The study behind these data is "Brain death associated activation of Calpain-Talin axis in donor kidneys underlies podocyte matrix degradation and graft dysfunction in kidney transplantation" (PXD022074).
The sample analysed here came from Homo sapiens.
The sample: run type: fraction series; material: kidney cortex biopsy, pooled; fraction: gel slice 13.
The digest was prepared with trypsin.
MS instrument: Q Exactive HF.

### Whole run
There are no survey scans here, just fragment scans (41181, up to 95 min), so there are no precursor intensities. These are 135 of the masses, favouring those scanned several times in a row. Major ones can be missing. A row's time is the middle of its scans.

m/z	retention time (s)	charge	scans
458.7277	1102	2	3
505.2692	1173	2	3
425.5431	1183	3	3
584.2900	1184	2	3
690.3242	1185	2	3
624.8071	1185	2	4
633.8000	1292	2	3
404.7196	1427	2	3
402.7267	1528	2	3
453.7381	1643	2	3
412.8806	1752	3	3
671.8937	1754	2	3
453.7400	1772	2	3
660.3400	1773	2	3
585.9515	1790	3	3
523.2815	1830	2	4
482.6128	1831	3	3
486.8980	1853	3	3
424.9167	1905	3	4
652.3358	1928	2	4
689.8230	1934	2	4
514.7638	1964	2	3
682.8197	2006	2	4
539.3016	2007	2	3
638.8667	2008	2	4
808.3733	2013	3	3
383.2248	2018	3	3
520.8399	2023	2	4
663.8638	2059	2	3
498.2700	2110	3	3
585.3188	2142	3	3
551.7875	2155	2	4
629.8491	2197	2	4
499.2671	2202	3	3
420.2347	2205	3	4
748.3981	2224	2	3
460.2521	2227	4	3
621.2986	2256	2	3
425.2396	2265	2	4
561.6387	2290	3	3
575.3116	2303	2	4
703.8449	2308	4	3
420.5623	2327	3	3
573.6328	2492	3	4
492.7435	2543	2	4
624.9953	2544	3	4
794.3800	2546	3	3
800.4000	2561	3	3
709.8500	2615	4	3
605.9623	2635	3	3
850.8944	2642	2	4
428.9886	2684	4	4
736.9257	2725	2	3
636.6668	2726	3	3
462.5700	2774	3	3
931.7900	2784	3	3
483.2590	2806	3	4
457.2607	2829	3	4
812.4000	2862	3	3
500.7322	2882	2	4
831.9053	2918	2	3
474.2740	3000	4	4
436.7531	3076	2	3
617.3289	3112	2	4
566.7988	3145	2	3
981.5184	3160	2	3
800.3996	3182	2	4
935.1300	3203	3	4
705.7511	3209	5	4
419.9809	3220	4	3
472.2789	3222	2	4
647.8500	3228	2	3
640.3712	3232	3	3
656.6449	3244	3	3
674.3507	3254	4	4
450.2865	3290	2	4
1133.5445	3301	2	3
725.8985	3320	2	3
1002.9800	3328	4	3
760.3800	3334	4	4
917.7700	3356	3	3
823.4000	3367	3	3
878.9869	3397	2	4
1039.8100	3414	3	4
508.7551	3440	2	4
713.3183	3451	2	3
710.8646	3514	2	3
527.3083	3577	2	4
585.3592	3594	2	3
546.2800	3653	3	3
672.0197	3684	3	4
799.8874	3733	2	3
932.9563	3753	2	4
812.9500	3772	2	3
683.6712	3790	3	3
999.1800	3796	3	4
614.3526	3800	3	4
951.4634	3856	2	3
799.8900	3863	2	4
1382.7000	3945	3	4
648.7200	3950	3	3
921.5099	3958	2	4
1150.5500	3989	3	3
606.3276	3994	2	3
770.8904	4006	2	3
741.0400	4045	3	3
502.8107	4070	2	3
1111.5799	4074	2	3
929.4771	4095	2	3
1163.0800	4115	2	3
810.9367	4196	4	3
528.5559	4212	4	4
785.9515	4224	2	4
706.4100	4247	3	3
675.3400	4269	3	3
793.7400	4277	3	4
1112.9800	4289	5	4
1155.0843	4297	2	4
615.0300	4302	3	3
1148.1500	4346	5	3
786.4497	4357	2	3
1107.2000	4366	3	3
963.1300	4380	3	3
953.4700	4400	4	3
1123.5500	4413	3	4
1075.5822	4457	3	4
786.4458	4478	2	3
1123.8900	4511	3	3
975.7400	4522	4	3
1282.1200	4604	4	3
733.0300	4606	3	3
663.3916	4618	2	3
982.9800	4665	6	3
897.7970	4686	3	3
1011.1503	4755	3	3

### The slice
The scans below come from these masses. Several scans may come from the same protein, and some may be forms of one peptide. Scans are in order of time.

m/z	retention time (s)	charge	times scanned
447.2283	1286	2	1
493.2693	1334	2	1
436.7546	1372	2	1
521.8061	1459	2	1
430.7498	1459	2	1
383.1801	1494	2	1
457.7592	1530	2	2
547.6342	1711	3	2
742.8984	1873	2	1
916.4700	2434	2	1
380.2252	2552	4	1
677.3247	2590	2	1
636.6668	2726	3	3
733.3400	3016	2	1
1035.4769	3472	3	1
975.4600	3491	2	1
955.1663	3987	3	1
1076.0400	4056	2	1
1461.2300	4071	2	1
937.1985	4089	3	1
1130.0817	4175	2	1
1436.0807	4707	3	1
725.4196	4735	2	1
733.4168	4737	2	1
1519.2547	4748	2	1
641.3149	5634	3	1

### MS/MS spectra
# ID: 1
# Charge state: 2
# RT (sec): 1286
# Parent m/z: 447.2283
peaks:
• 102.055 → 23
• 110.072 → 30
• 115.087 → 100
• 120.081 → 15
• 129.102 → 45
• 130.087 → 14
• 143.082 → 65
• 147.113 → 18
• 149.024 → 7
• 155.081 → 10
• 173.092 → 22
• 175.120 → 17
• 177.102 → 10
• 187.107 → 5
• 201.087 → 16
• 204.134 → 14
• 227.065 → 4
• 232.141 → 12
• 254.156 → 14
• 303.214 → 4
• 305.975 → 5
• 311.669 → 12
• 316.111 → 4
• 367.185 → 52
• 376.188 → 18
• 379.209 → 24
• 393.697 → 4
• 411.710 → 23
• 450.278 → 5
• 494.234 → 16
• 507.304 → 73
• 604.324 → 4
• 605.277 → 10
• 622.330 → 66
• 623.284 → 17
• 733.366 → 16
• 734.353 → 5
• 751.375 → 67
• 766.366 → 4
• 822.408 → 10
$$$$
Peak assignments: 102.055 immonium E, 115.087 a2, 120.081 immonium F, 129.102 y1-H2O, 130.087 y1-NH3, 143.082 b2, 147.113 y1, 173.092 AE-CO internal, 201.087 AE internal, 254.156 y4 2+, 303.214 y2, 311.669 y5 2+, 367.185 y6-H2O 2+, 376.188 y6 2+, 411.710 y7 2+, 450.278 y3, 507.304 y4, 604.324 y5-H2O, 622.330 y5, 733.366 y6-H2O, 734.353 y6-NH3, 751.375 y6, 822.408 y7
Proposed peptide: AAEDGFRK
Confidence: 0.99

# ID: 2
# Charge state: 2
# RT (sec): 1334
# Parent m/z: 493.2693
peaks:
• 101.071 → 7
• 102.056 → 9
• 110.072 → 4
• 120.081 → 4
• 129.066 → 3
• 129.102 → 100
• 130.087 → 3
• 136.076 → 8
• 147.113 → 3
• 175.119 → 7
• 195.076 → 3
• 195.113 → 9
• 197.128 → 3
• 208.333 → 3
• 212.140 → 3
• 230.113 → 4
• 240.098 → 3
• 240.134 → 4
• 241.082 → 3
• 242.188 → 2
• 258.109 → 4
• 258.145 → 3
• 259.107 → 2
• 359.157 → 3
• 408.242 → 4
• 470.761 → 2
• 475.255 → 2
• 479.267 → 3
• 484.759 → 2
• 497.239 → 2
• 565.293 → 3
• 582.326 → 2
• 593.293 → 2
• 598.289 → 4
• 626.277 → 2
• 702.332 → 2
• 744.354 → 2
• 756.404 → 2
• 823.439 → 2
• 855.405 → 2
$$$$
Peak assignments: no assignments
Proposed peptide: unidentified

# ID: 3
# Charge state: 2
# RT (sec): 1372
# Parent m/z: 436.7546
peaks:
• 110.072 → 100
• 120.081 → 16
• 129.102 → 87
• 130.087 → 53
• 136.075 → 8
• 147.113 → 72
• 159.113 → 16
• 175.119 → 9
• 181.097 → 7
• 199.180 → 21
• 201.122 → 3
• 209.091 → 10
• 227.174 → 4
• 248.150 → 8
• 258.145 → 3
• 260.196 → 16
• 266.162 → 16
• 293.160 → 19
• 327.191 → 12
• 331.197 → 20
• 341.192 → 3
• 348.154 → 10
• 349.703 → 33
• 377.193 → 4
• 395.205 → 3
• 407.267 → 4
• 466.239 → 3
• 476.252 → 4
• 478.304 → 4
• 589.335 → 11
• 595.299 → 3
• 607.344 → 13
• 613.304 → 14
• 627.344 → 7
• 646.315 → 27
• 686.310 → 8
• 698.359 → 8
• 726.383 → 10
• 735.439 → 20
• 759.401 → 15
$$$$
Peak assignments: 110.072 immonium H, 120.081 immonium F, 129.102 y1-H2O, 130.087 y1-NH3, 147.113 y1, 248.150 b2-H2O, 258.145 KE internal, 260.196 y2, 266.162 b2, 348.154 EAF internal, 377.193 b3-H2O, 395.205 b3, 407.267 y3, 466.239 b4, 476.252 KEAF internal, 478.304 y4, 589.335 y5-H2O, 595.299 b5-H2O, 607.344 y5, 613.304 b5, 726.383 b6, 735.439 y6
Proposed peptide: HKEAFLK
Confidence: 0.99

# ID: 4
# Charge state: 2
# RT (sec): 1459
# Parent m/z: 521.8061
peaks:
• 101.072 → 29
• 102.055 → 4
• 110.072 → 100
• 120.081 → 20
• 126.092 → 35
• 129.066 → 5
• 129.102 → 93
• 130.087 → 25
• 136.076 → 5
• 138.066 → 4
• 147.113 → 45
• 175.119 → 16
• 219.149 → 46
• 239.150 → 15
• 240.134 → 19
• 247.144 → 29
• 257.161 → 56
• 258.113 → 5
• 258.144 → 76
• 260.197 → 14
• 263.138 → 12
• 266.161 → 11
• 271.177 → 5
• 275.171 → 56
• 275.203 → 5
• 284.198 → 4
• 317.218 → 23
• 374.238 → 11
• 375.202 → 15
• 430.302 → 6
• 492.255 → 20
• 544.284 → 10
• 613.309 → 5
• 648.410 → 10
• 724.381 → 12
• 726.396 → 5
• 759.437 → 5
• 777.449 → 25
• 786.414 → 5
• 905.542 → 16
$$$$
Relative to scan 3, this peptide measures about 170.10 Da heavier. Recurring here: that scan's b2, b5, b6 and y1. Shifted by that mass: that scan's y2 to 430.302 (y3 here), y4 to 648.410 (y5 here), y5 to 777.449 (y6 here), y6 to 905.542 (y7 here).
Peak assignments: 102.055 immonium E, 110.072 immonium H, 120.081 immonium F, 126.092 immonium K(ac)-NH3, 129.102 y1-H2O, 130.087 y1-NH3, 147.113 y1, 266.161 b2, 317.218 y2, 430.302 y3, 613.309 b5, 648.410 y5, 726.396 b6, 759.437 y6-H2O, 777.449 y6, 905.542 y7
Proposed peptide: HKEAFLK[Acetyl]K
Confidence: 0.90

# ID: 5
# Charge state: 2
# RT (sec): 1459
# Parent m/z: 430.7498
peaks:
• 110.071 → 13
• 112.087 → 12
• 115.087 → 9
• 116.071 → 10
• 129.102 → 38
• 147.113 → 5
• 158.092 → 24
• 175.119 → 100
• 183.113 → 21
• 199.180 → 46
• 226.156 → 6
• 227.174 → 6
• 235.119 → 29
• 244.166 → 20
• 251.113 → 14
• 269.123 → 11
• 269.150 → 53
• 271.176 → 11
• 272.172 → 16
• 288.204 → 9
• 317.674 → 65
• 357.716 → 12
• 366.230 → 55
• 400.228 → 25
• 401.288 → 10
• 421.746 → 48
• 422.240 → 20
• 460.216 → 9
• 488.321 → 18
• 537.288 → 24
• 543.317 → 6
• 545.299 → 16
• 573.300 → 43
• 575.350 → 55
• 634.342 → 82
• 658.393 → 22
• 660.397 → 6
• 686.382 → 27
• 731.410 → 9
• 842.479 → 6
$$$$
Peak assignments: 112.087 immonium R-NH3, 158.092 y1-NH3, 175.119 y1, 199.180 LL-CO internal, 227.174 LL internal, 269.123 b2-NH3, 271.176 y2-NH3, 288.204 y2, 357.716 y6-NH3 2+, 366.230 y6 2+, 401.288 y3, 421.746 p-H2O 2+, 422.240 p-NH3 2+, 460.216 b4, 488.321 y4, 573.300 b5, 575.350 y5, 658.393 a6, 686.382 b6
Proposed peptide: ERSSLLR
Confidence: 0.99

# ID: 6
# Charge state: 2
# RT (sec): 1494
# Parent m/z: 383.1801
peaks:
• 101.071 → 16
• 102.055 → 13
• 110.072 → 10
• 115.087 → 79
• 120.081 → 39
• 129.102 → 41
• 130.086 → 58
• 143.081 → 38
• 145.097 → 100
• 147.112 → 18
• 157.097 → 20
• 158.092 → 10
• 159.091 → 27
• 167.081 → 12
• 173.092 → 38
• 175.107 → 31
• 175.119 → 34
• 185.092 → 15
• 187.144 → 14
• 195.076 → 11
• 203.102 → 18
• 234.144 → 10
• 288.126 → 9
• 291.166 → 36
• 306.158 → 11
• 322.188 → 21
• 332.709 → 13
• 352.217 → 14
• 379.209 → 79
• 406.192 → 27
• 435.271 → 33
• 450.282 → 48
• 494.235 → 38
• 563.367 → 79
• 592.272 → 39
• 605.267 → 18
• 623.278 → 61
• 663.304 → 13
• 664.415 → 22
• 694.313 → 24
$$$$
Relative to scan 1, the neutral mass is about 128.10 Da lighter. Shared peaks include scan 1's b2. Shifted by that mass: scan 1's y2 to 175.119 (y1 here), y3 to 322.188 (y2 here), y4 to 379.209 (y3 here), y5 to 494.235 (y4 here), y6 to 623.278 (y5 here).
Peak assignments: 102.055 immonium E, 115.087 a2, 120.081 immonium F, 143.081 b2, 158.092 y1-NH3, 175.119 y1, 322.188 y2, 379.209 y3, 494.235 y4, 605.267 y5-H2O, 623.278 y5, 694.313 y6
Proposed peptide: AAEDGFR
Confidence: 0.99

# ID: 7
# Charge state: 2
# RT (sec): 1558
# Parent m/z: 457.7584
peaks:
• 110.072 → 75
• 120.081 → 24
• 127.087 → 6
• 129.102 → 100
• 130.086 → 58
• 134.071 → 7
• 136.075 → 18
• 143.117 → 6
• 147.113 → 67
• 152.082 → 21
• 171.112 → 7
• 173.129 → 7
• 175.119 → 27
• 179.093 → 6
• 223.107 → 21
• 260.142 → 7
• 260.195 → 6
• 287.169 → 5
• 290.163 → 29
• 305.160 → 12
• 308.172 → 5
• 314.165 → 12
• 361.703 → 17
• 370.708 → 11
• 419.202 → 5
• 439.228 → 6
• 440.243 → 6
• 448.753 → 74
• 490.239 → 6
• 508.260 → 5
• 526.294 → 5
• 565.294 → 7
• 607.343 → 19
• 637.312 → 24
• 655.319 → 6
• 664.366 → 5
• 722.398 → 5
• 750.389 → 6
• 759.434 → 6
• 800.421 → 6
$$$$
Compared with scan 3, this peptide measures about 42.01 Da heavier. The peaks in common include scan 3's y1, y2 and y5. Moved by the same mass: that scan's b2 to 308.172, b5 to 655.319.
Peak assignments: 110.072 immonium H, 120.081 immonium F, 129.102 y1-H2O, 130.086 y1-NH3, 147.113 y1, 152.082 a1, 260.195 y2, 290.163 b2-H2O, 308.172 b2, 419.202 b3-H2O, 448.753 p-H2O 2+, 490.239 b4-H2O, 607.343 y5, 637.312 b5-H2O, 655.319 b5, 750.389 b6-H2O
Proposed peptide: [Acetyl]-HKEAFLK
Confidence: 0.85

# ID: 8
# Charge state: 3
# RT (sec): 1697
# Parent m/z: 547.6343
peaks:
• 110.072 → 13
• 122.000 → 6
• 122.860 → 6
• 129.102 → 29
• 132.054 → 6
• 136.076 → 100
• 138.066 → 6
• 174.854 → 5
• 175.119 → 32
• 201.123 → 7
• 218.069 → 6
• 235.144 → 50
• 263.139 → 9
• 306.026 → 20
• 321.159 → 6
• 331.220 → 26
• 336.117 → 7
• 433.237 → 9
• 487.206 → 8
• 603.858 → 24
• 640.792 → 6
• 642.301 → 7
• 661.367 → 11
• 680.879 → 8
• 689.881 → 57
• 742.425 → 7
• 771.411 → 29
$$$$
Peak assignments: 110.072 immonium H, 136.076 immonium Y, 175.119 y1, 235.144 a2, 263.139 b2, 331.220 y2, 336.117 YGD internal, 603.858 y10 2+, 680.879 y12-H2O 2+, 689.881 y12 2+, 742.425 y6, 771.411 y13 2+
Proposed peptide: VYGDIIHTPAKDRR
Confidence: 0.99

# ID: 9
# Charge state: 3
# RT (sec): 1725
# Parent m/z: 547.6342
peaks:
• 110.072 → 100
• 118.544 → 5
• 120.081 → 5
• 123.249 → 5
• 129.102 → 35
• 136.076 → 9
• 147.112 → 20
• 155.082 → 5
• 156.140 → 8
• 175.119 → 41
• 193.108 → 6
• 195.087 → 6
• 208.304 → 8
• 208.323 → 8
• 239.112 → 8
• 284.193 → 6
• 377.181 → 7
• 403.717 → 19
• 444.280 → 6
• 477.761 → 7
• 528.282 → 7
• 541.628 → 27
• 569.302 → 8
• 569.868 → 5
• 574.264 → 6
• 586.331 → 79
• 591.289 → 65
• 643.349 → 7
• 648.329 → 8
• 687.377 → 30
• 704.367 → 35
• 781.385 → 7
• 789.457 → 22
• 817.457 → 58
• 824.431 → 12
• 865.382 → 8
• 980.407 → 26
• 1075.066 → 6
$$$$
Peak assignments: 110.072 immonium H, 120.081 b2-NH3 2+, 136.076 immonium Y, 175.119 y1, 239.112 HT internal, 403.717 y7-H2O 2+, 477.761 b8 2+, 528.282 b9 2+, 541.628 p-H2O 3+, 569.302 y5-NH3, 574.264 b5-NH3, 586.331 y5, 591.289 b5, 687.377 y6, 704.367 b6, 789.457 a7, 817.457 b7, 824.431 y7
Proposed peptide: RVYGDIIHTPAKDR
Confidence: 0.90

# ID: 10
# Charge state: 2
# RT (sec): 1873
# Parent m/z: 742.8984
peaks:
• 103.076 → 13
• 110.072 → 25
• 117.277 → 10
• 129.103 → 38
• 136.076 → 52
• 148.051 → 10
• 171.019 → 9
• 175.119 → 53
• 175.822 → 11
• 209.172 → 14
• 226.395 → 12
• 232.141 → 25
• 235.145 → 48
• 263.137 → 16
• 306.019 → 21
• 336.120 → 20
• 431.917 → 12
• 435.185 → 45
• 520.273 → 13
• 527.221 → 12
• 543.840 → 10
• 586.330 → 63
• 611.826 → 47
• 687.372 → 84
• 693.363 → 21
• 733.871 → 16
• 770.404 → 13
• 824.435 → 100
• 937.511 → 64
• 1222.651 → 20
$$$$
Against scan 9, the neutral mass is about 156.10 Da lighter. The peaks in common include scan 9's y1, y5, y6 and y7. Moved by the same mass: scan 9's b5 to 435.185 (b4 here).
Peak assignments: 110.072 immonium H, 136.076 immonium Y, 175.119 y1, 235.145 a2, 263.137 b2, 336.120 YGD internal, 435.185 b4, 586.330 y5, 611.826 y11 2+, 687.372 y6, 693.363 y12 2+, 824.435 y7, 937.511 y8, 1222.651 y11
Proposed peptide: VYGDIIHTPAKDR
Confidence: 0.99

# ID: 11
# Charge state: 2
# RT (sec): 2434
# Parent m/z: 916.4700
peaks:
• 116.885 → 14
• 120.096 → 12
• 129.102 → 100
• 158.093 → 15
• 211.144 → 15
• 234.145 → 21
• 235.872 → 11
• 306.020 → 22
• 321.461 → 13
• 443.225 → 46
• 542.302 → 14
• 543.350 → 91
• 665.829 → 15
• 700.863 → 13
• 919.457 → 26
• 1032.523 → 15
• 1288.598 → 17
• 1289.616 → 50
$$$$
Peak assignments: 129.102 y1-H2O, 158.093 a2, 211.144 PL internal, 234.145 y2, 443.225 b4, 542.302 b5, 543.350 y5, 919.457 y8, 1032.523 y9, 1288.598 b12, 1289.616 y12
Proposed peptide: NAKEVGEAIC[Carbamidomethyl]TDPLVSK with an M+1 precursor
Confidence: 0.90

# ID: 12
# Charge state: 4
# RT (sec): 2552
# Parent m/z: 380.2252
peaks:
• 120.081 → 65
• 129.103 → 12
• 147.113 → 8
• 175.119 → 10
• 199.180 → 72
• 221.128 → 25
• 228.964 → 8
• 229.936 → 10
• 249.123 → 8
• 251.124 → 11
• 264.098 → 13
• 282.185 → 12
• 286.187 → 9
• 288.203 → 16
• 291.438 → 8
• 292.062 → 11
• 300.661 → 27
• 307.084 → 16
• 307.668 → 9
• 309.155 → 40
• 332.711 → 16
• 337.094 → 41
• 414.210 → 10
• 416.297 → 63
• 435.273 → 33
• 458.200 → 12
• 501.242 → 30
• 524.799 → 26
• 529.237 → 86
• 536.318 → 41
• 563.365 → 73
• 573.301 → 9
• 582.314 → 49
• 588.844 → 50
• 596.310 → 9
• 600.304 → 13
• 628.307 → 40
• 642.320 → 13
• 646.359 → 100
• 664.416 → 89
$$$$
Peak assignments: 120.081 immonium F, 129.103 y1-H2O, 147.113 y1, 199.180 a2, 221.128 TF-CO internal, 249.123 TF internal, 282.185 y4 2+, 286.187 y2-NH3, 332.711 y5 2+, 414.210 GREA internal, 416.297 y3, 458.200 DGRE internal, 563.365 y4, 588.844 y10 2+, 646.359 y11 2+, 664.416 y5
Proposed peptide: LIDGREAVTFLRK
Confidence: 0.99

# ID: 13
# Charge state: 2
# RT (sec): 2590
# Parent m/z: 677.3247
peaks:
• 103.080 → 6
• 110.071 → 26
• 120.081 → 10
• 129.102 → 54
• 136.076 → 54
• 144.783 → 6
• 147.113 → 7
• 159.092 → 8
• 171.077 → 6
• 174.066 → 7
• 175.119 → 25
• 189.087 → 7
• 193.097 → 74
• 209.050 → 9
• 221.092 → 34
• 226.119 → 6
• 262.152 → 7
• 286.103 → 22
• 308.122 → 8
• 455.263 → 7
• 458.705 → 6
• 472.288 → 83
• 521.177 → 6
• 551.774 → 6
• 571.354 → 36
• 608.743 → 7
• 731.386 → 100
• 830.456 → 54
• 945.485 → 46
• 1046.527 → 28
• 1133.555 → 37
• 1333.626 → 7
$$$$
Peak assignments: 136.076 immonium Y, 171.077 ST-H2O internal, 175.119 y1, 189.087 ST internal, 193.097 a2, 221.092 b2, 262.152 y2, 308.122 b3, 455.263 y4-NH3, 472.288 y4, 571.354 y5, 731.386 y6, 830.456 y7, 945.485 y8, 1046.527 y9, 1133.555 y10
Proposed peptide: GYSTDVC[Carbamidomethyl]VPISR
Confidence: 0.99

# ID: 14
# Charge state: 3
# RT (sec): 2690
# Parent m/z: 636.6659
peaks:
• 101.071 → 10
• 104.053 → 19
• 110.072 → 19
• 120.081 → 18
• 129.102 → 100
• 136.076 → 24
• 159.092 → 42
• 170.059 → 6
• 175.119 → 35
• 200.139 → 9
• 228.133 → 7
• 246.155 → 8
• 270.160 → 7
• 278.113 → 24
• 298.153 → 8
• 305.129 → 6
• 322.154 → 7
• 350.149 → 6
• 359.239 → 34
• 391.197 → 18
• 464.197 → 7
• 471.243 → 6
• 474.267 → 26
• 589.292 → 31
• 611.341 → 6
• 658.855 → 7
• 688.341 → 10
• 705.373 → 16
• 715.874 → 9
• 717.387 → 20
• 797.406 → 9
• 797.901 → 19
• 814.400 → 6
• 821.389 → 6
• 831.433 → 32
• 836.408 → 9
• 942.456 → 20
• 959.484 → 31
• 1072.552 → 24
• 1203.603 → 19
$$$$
Peak assignments: 101.071 immonium Q, 104.053 immonium M, 136.076 immonium Y, 159.092 immonium W, 175.119 y1, 200.139 NL-CO internal, 228.133 NL internal, 246.155 y2, 278.113 YN internal, 298.153 b2-NH3, 322.154 WY-CO internal, 350.149 WY internal, 359.239 y3, 391.197 YNL internal, 471.243 y8-H2O 2+, 474.267 y4, 589.292 y5, 658.855 y11 2+, 688.341 b5-NH3, 705.373 b5, 715.874 y12 2+, 717.387 y6, 797.406 y13 2+, 814.400 y7-NH3, 831.433 y7, 836.408 b6, 942.456 y8-NH3, 959.484 y8, 1203.603 y10
Proposed peptide: KWYNLMIQNKDDLAR
Confidence: 0.99

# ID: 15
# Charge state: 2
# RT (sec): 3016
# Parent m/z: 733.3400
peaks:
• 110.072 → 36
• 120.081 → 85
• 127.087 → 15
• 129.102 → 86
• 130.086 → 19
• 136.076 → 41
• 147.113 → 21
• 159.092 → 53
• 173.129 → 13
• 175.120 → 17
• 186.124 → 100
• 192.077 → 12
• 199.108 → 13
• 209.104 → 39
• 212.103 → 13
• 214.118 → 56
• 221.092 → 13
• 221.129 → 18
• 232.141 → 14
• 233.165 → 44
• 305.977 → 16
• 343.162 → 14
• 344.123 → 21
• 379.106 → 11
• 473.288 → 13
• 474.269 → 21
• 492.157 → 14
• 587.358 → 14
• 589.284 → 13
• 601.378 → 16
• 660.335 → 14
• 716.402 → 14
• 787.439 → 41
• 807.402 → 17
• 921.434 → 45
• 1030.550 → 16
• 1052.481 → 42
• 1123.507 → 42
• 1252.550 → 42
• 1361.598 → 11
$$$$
Peak assignments: 120.081 immonium F, 175.120 y1, 186.124 a2, 214.118 b2, 343.162 b3, 474.269 y3, 589.284 y4, 660.335 y5, 807.402 y6, 921.434 y7, 1052.481 y8, 1123.507 y9, 1252.550 y10
Proposed peptide: NVEAMNFADIE[Carbamidomethyl]R
Confidence: 0.70

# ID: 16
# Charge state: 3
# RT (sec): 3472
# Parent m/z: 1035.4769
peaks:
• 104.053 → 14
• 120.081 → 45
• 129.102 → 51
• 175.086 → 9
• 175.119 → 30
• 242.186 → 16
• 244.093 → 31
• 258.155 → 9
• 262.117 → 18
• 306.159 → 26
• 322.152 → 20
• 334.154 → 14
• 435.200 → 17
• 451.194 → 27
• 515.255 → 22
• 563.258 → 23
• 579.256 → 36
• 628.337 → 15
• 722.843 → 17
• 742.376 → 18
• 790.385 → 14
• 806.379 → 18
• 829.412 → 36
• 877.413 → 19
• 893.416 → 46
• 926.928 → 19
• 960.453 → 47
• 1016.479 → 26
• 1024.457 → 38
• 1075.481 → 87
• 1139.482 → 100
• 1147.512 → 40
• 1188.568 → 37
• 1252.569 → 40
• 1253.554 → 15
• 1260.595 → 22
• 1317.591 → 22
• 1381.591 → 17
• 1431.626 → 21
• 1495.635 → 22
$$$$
Peak assignments: 104.053 immonium M, 120.081 immonium F, 175.119 y1, 242.186 b2, 244.093 NE internal, 258.155 y2-CH4SO, 262.117 FN internal, 322.152 y2, 451.194 y3, 515.255 y4-CH4SO, 579.256 y4, 628.337 y5-CH4SO, 722.843 b13-H2O 2+, 806.379 y6, 829.412 y7-CH4SO, 893.416 y7, 926.928 b16 2+, 960.453 y8-CH4SO, 1016.479 b9, 1024.457 y8, 1075.481 y9-CH4SO, 1139.482 y9, 1147.512 b10, 1188.568 y10-CH4SO, 1252.569 y10, 1260.595 b11, 1381.591 y11, 1495.635 y12
Proposed peptide: LKEAQNTC[Carbamidomethyl]AMLTTFNEIDMSNIQEM[Oxidation]R
Confidence: 0.55
Also possible: LKEAQNTC[Carbamidomethyl]AMLTTFNEIDM[Oxidation]SNIQEMR, 0.45
The fragments leave the site open.

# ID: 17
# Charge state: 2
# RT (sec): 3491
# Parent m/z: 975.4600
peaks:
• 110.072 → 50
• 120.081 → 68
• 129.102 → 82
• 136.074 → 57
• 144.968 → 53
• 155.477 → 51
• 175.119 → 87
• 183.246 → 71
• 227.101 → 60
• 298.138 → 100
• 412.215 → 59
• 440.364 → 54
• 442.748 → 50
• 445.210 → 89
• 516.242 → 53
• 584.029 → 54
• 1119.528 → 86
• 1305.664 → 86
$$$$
Peak assignments: 120.081 immonium F, 129.102 y1-H2O, 227.101 b2, 298.138 b3, 445.210 b4, 516.242 b5, 1119.528 y9
Proposed peptide: [Formyl]-TPAFAESVTEGDVRWEK
Confidence: 0.30
Also possible: T[Formyl]PAFAESVTEGDVRWEK, 0.05
The fragments leave the site open.

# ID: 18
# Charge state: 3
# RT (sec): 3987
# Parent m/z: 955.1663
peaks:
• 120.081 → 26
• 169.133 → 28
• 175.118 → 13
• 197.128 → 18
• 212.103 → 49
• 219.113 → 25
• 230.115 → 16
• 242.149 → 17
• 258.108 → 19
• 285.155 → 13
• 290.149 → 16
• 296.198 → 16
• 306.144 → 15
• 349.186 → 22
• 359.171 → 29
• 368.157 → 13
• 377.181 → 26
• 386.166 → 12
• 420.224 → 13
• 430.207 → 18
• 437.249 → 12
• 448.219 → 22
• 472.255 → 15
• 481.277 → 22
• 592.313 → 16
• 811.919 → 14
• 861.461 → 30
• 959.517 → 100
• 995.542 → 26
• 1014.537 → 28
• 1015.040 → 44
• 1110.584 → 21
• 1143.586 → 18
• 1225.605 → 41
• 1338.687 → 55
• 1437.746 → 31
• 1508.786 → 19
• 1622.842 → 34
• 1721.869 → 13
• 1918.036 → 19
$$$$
Peak assignments: 120.081 immonium F, 169.133 PV-CO internal, 175.118 y1, 197.128 PV internal, 212.103 b3-H2O, 219.113 AF internal, 230.115 b3, 242.149 LQ internal, 258.108 QE internal, 285.155 VNA internal, 290.149 AFA internal, 296.198 PVV internal, 306.144 SAF internal, 349.186 a4, 359.171 b4-H2O, 368.157 QEQ-H2O internal, 377.181 b4, 386.166 QEQ internal, 420.224 y3-NH3, 430.207 b5-H2O, 437.249 y3, 448.219 b5, 481.277 PVVNA internal, 811.919 y14 2+, 861.461 y15 2+, 959.517 y17 2+, 995.542 y8, 1014.537 y18-H2O 2+, 1015.040 y18-NH3 2+, 1110.584 y9, 1143.586 y20-NH3 2+, 1225.605 y10, 1338.687 y11, 1437.746 y12, 1508.786 y13, 1622.842 y14, 1918.036 y17
Proposed peptide: ASAFALQEQPVVNAVIDDTTKEVVYR
Confidence: 0.99

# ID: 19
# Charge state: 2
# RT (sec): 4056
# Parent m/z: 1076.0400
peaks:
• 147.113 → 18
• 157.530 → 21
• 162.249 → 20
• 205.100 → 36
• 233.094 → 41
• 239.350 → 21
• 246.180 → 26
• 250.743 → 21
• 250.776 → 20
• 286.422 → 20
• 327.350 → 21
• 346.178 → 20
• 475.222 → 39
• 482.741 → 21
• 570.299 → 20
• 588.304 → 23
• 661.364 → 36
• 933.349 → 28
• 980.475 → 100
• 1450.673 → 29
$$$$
Peak assignments: 147.113 y1, 205.100 a2, 233.094 b2, 246.180 y2, 346.178 b3, 475.222 b4, 588.304 b5, 661.364 y6, 980.475 y9, 1450.673 y13
Proposed peptide: TMLELLNQLDGFDSRGDVK
Confidence: 0.99

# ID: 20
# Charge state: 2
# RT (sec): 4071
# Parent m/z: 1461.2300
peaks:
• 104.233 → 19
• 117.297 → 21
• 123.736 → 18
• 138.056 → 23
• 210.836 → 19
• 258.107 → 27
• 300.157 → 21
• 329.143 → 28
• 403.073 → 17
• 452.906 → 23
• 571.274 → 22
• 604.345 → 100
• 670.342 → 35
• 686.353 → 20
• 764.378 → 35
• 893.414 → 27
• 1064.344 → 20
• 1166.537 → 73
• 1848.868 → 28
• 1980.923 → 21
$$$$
Peak assignments: 258.107 EQ internal, 300.157 b3, 329.143 AEQ internal, 604.345 y6, 670.342 b6, 764.378 y7, 893.414 y8, 1166.537 y11
Proposed peptide: VAEQLEVGM[Oxidation]VGVNEGLISSVEC[Carbamidomethyl]PFGGVK with an M+1 precursor
Confidence: 0.55

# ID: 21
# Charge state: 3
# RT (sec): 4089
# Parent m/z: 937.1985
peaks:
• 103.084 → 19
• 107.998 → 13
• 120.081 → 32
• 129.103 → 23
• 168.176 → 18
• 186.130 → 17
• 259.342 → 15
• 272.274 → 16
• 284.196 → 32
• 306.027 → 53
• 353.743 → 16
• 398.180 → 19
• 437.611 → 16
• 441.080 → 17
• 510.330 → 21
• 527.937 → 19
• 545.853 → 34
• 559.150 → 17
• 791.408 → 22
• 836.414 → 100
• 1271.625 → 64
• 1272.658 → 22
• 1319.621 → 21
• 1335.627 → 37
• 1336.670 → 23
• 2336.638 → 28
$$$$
Peak assignments: 120.081 immonium F, 284.196 b3, 398.180 PWN internal, 510.330 b10 2+, 545.853 b11 2+, 791.408 y7, 1335.627 y11
Proposed peptide: ALVLKQPIGVAAVITPWNFPSAM[Oxidation]ITR
Confidence: 0.60

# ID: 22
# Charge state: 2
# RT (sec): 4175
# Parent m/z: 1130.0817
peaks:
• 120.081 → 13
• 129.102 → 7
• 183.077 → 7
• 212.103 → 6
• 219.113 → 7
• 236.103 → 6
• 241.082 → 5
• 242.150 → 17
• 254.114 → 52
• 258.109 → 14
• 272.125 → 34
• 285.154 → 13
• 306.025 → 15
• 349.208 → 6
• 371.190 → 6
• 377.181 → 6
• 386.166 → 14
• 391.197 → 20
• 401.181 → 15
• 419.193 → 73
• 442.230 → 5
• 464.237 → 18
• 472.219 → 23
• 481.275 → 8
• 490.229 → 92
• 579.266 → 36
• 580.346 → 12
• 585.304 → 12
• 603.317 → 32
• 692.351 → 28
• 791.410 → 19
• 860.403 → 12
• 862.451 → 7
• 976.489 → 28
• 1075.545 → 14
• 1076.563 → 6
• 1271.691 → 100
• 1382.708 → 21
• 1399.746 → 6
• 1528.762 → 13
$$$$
Peak assignments: 120.081 immonium F, 129.102 y1-H2O, 183.077 b2-H2O, 219.113 AF internal, 242.150 LQ internal, 254.114 b3-H2O, 258.109 QE internal, 272.125 b3, 285.154 VNA internal, 349.208 y3, 371.190 LQE internal, 377.181 SAFA internal, 386.166 QEQ internal, 391.197 a4, 401.181 b4-H2O, 419.193 b4, 442.230 ALQE internal, 464.237 y4, 472.219 b5-H2O, 481.275 PVVNA internal, 490.229 b5, 579.266 y5, 580.346 PVVNAV internal, 585.304 b6-H2O, 603.317 b6, 692.351 y6, 791.410 y7, 860.403 b8, 862.451 y8, 976.489 y9, 1075.545 y10, 1271.691 y12, 1382.708 y13-NH3, 1399.746 y13, 1528.762 y14
Proposed peptide: [Acetyl]-ASAFALQEQPVVNAVIDDTTK
Confidence: 0.85

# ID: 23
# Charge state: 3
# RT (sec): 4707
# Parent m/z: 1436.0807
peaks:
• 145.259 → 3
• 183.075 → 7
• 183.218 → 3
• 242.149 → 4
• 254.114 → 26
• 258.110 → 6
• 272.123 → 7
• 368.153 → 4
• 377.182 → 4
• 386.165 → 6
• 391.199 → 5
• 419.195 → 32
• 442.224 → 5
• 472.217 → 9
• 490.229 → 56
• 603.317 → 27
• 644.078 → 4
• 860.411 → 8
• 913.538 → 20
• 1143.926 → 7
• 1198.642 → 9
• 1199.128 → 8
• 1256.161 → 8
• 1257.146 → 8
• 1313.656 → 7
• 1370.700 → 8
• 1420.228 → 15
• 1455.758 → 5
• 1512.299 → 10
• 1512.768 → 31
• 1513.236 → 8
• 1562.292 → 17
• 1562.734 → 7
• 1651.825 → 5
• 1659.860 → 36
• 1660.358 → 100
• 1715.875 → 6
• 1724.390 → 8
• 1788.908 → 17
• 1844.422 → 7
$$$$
Peak assignments: 183.075 b2-H2O, 242.149 LQ internal, 254.114 b3-H2O, 258.110 QE internal, 272.123 b3, 368.153 QEQ-H2O internal, 377.182 SAFA internal, 386.165 QEQ internal, 391.199 a4, 419.195 b4, 472.217 b5-H2O, 490.229 b5, 603.317 b6, 860.411 b8, 913.538 y9, 1198.642 y21 2+, 1256.161 y22 2+, 1313.656 y23 2+, 1512.299 y27 2+, 1659.860 y30 2+, 1660.358 y30 2+ isotope, 1788.908 b32-NH3 2+
Proposed peptide: [Acetyl]-ASAFALQEQPVVNAVIDDTTKEVVYRDYIDISVAVATPR
Confidence: 0.35

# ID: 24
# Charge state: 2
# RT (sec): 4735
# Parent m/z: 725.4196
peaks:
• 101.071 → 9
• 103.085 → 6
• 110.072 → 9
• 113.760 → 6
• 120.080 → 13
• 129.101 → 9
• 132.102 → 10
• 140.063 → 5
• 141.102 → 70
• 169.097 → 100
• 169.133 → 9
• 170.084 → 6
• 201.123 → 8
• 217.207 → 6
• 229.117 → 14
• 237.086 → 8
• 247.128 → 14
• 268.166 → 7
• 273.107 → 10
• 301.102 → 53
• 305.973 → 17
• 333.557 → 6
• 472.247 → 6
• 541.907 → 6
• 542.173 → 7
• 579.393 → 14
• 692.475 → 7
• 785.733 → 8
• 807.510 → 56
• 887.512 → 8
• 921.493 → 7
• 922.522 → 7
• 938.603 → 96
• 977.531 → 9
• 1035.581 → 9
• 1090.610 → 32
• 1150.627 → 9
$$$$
Peak assignments: 132.102 y1, 141.102 a2, 169.097 b2, 229.117 y2-H2O, 247.128 y2, 268.166 b3, 938.603 y8, 977.531 b9, 1090.610 b10
Proposed peptide: [Delta:H(2)C(2)]-AAVEDPRVLLLDL
Confidence: 0.85

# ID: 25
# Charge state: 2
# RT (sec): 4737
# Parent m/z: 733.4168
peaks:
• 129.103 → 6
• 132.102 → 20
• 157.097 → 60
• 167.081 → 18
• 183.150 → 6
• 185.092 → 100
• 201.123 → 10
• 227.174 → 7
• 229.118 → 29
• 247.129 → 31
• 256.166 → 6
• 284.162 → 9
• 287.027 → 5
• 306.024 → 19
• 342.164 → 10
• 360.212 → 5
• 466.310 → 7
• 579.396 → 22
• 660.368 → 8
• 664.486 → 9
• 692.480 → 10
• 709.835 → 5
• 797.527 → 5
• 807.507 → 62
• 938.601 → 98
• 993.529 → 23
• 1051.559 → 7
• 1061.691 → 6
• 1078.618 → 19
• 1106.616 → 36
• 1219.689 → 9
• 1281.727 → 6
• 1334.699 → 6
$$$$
Against scan 24, the neutral mass is about 15.99 Da heavier. Recurring here: scan 24's y1, y2 and y8. Shifted by that mass: scan 24's b2 to 185.092, b3 to 284.162, b9 to 993.529, b10 to 1106.616.
Peak assignments: 132.102 y1, 157.097 a2, 167.081 b2-H2O, 185.092 b2, 227.174 LL internal, 229.118 y2-H2O, 247.129 y2, 256.166 a3, 284.162 b3, 360.212 y3, 466.310 PRVL internal, 579.396 PRVLL internal, 692.480 PRVLLL internal, 938.601 y8, 993.529 b9, 1078.618 a10, 1106.616 b10, 1219.689 b11, 1281.727 y11
Proposed peptide: [Acetyl]-AAVEDPRVLLLDL
Confidence: 0.80

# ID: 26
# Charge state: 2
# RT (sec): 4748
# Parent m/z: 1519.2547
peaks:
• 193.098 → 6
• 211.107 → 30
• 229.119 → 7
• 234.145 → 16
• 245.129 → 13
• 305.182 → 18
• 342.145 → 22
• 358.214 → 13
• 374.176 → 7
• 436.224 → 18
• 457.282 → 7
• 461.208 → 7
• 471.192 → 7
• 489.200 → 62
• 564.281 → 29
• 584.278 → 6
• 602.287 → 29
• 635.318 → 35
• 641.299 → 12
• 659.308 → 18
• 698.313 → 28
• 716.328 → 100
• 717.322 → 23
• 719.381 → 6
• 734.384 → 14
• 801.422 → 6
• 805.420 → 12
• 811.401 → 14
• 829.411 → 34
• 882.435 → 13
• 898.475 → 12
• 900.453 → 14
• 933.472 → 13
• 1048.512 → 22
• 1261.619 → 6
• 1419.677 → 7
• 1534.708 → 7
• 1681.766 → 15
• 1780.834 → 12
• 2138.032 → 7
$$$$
Peak assignments: 211.107 b2-H2O, 229.119 b2, 234.145 y2, 245.129 PF internal, 305.182 y3, 342.145 b3-H2O, 358.214 PFI internal, 374.176 MEL internal, 436.224 y4, 457.282 PFIV internal, 461.208 a4, 471.192 b4-H2O, 489.200 b4, 564.281 y6, 584.278 b5-H2O, 602.287 b5, 635.318 y7, 641.299 b6-H2O, 659.308 b6, 698.313 b7-H2O, 716.328 b7, 734.384 y8, 801.422 a8, 805.420 y9, 811.401 b8-H2O, 829.411 b8, 882.435 b9-H2O, 900.453 b9, 933.472 y10, 1048.512 y11, 1261.619 y13, 1419.677 y15, 1534.708 y16, 1681.766 y17, 1780.834 y18, 2138.032 y21
Proposed peptide: [Acetyl]-VSMELGGLAPFIVFDSANVDQAVAGAMASK
Confidence: 0.90

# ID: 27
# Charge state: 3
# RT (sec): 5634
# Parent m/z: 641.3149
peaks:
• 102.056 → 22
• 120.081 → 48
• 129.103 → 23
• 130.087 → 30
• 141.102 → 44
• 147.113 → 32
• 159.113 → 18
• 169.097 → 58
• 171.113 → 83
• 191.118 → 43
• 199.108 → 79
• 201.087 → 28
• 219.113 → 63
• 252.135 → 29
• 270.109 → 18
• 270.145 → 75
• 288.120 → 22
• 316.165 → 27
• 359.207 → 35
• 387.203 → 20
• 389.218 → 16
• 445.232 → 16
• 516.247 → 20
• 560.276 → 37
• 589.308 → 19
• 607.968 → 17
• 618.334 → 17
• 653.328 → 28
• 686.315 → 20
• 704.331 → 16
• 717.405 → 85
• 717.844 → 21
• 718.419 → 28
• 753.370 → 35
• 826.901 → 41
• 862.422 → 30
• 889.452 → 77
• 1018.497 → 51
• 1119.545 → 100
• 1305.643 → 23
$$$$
Peak assignments: 102.056 immonium E, 120.081 immonium F, 129.103 y1-H2O, 130.087 y1-NH3, 141.102 PA-CO internal, 147.113 y1, 169.097 PA internal, 171.113 a2, 191.118 AF-CO internal, 199.108 b2, 201.087 AE internal, 219.113 AF internal, 252.135 b3-H2O, 270.109 AES-H2O internal, 270.145 b3, 288.120 AES internal, 316.165 PAF internal, 359.207 y5 2+, 387.203 PAFA internal, 445.232 y7 2+, 516.247 PAFAE internal, 560.276 y9 2+, 618.334 y4, 653.328 y11 2+, 686.315 b7-H2O, 704.331 b7, 717.405 y5, 717.844 y12 2+, 753.370 y13 2+, 826.901 y14 2+, 862.422 y15 2+, 889.452 y7, 1018.497 y8, 1119.545 y9, 1305.643 y11
Proposed peptide: TPAFAESVTEGDVRWEK
Confidence: 0.99

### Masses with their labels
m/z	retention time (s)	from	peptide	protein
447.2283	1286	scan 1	AAEDGFRK	PACSIN3
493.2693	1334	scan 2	not assigned	-
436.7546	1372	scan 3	HKEAFLK	DLST
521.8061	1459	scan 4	HKEAFLK[Acetyl]K	DLST
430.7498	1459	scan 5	ERSSLLR	ALDH5A1
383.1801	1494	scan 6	AAEDGFR	PACSIN3
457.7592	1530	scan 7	[Acetyl]-HKEAFLK	DLST
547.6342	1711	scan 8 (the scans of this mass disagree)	VYGDIIHTPAKDRR	ALDH5A1
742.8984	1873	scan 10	VYGDIIHTPAKDR	ALDH5A1
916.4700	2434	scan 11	NAKEVGEAIC[Carbamidomethyl]TDPLVSK with an M+1 precursor	ALDH5A1
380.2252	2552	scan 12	LIDGREAVTFLRK	DLST
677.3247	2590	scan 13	GYSTDVC[Carbamidomethyl]VPISR	LDHD
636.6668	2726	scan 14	KWYNLMIQNKDDLAR	ALDH5A1
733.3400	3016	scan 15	NVEAMNFADIE[Carbamidomethyl]R (uncertain)	DLST, if the peptide is right
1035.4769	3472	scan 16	LKEAQNTC[Carbamidomethyl]AMLTTFNEIDMSNIQEM[Oxidation]R (site uncertain)	DLST
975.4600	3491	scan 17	[Formyl]-TPAFAESVTEGDVRWEK (only a guess)	DLST, if the peptide is right
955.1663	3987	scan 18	ASAFALQEQPVVNAVIDDTTKEVVYR	DLST
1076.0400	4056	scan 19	TMLELLNQLDGFDSRGDVK	PSMC1
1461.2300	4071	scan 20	VAEQLEVGM[Oxidation]VGVNEGLISSVEC[Carbamidomethyl]PFGGVK with an M+1 precursor (uncertain)	ALDH5A1, if the peptide is right
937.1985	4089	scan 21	ALVLKQPIGVAAVITPWNFPSAM[Oxidation]ITR (uncertain)	ALDH5A1, if the peptide is right
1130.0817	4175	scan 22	[Acetyl]-ASAFALQEQPVVNAVIDDTTK	DLST
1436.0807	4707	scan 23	[Acetyl]-ASAFALQEQPVVNAVIDDTTKEVVYRDYIDISVAVATPR (only a guess)	DLST, if the peptide is right
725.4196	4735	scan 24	[Delta:H(2)C(2)]-AAVEDPRVLLLDL	DLST
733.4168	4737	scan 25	[Acetyl]-AAVEDPRVLLLDL (uncertain)	DLST, if the peptide is right
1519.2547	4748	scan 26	[Acetyl]-VSMELGGLAPFIVFDSANVDQAVAGAMASK	ALDH5A1
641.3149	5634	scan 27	TPAFAESVTEGDVRWEK	DLST

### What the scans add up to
- Scans 1 and 6: 2 peptides of Protein kinase C and casein kinase substrate in neurons protein 3 (PACSIN3, Q9UKS6). These scans cover residues 131-138 of its 424 residues.
- Scans 3, 4, 7, 12, 16, 18, 22, 24 and 27: 8 peptides of Dihydrolipoyllysine-residue succinyltransferase component of 2-oxoglutarate dehydrogenase complex, mitochondrial (DLST, P36957). These scans cover residues 75-91, 238-263, 266-273, 287-312, 426-438 and 441-453 of its 453 residues. Scans 15, 17, 23 and 25 may belong here too.
- Scans 5, 8, 9, 10, 11, 14 and 26: 7 peptides of Succinate-semialdehyde dehydrogenase, mitochondrial (ALDH5A1, P51649). These scans cover residues 119-140, 173-187, 263-279 and 303-332 of its 535 residues. Scans 20 and 21 may belong here too.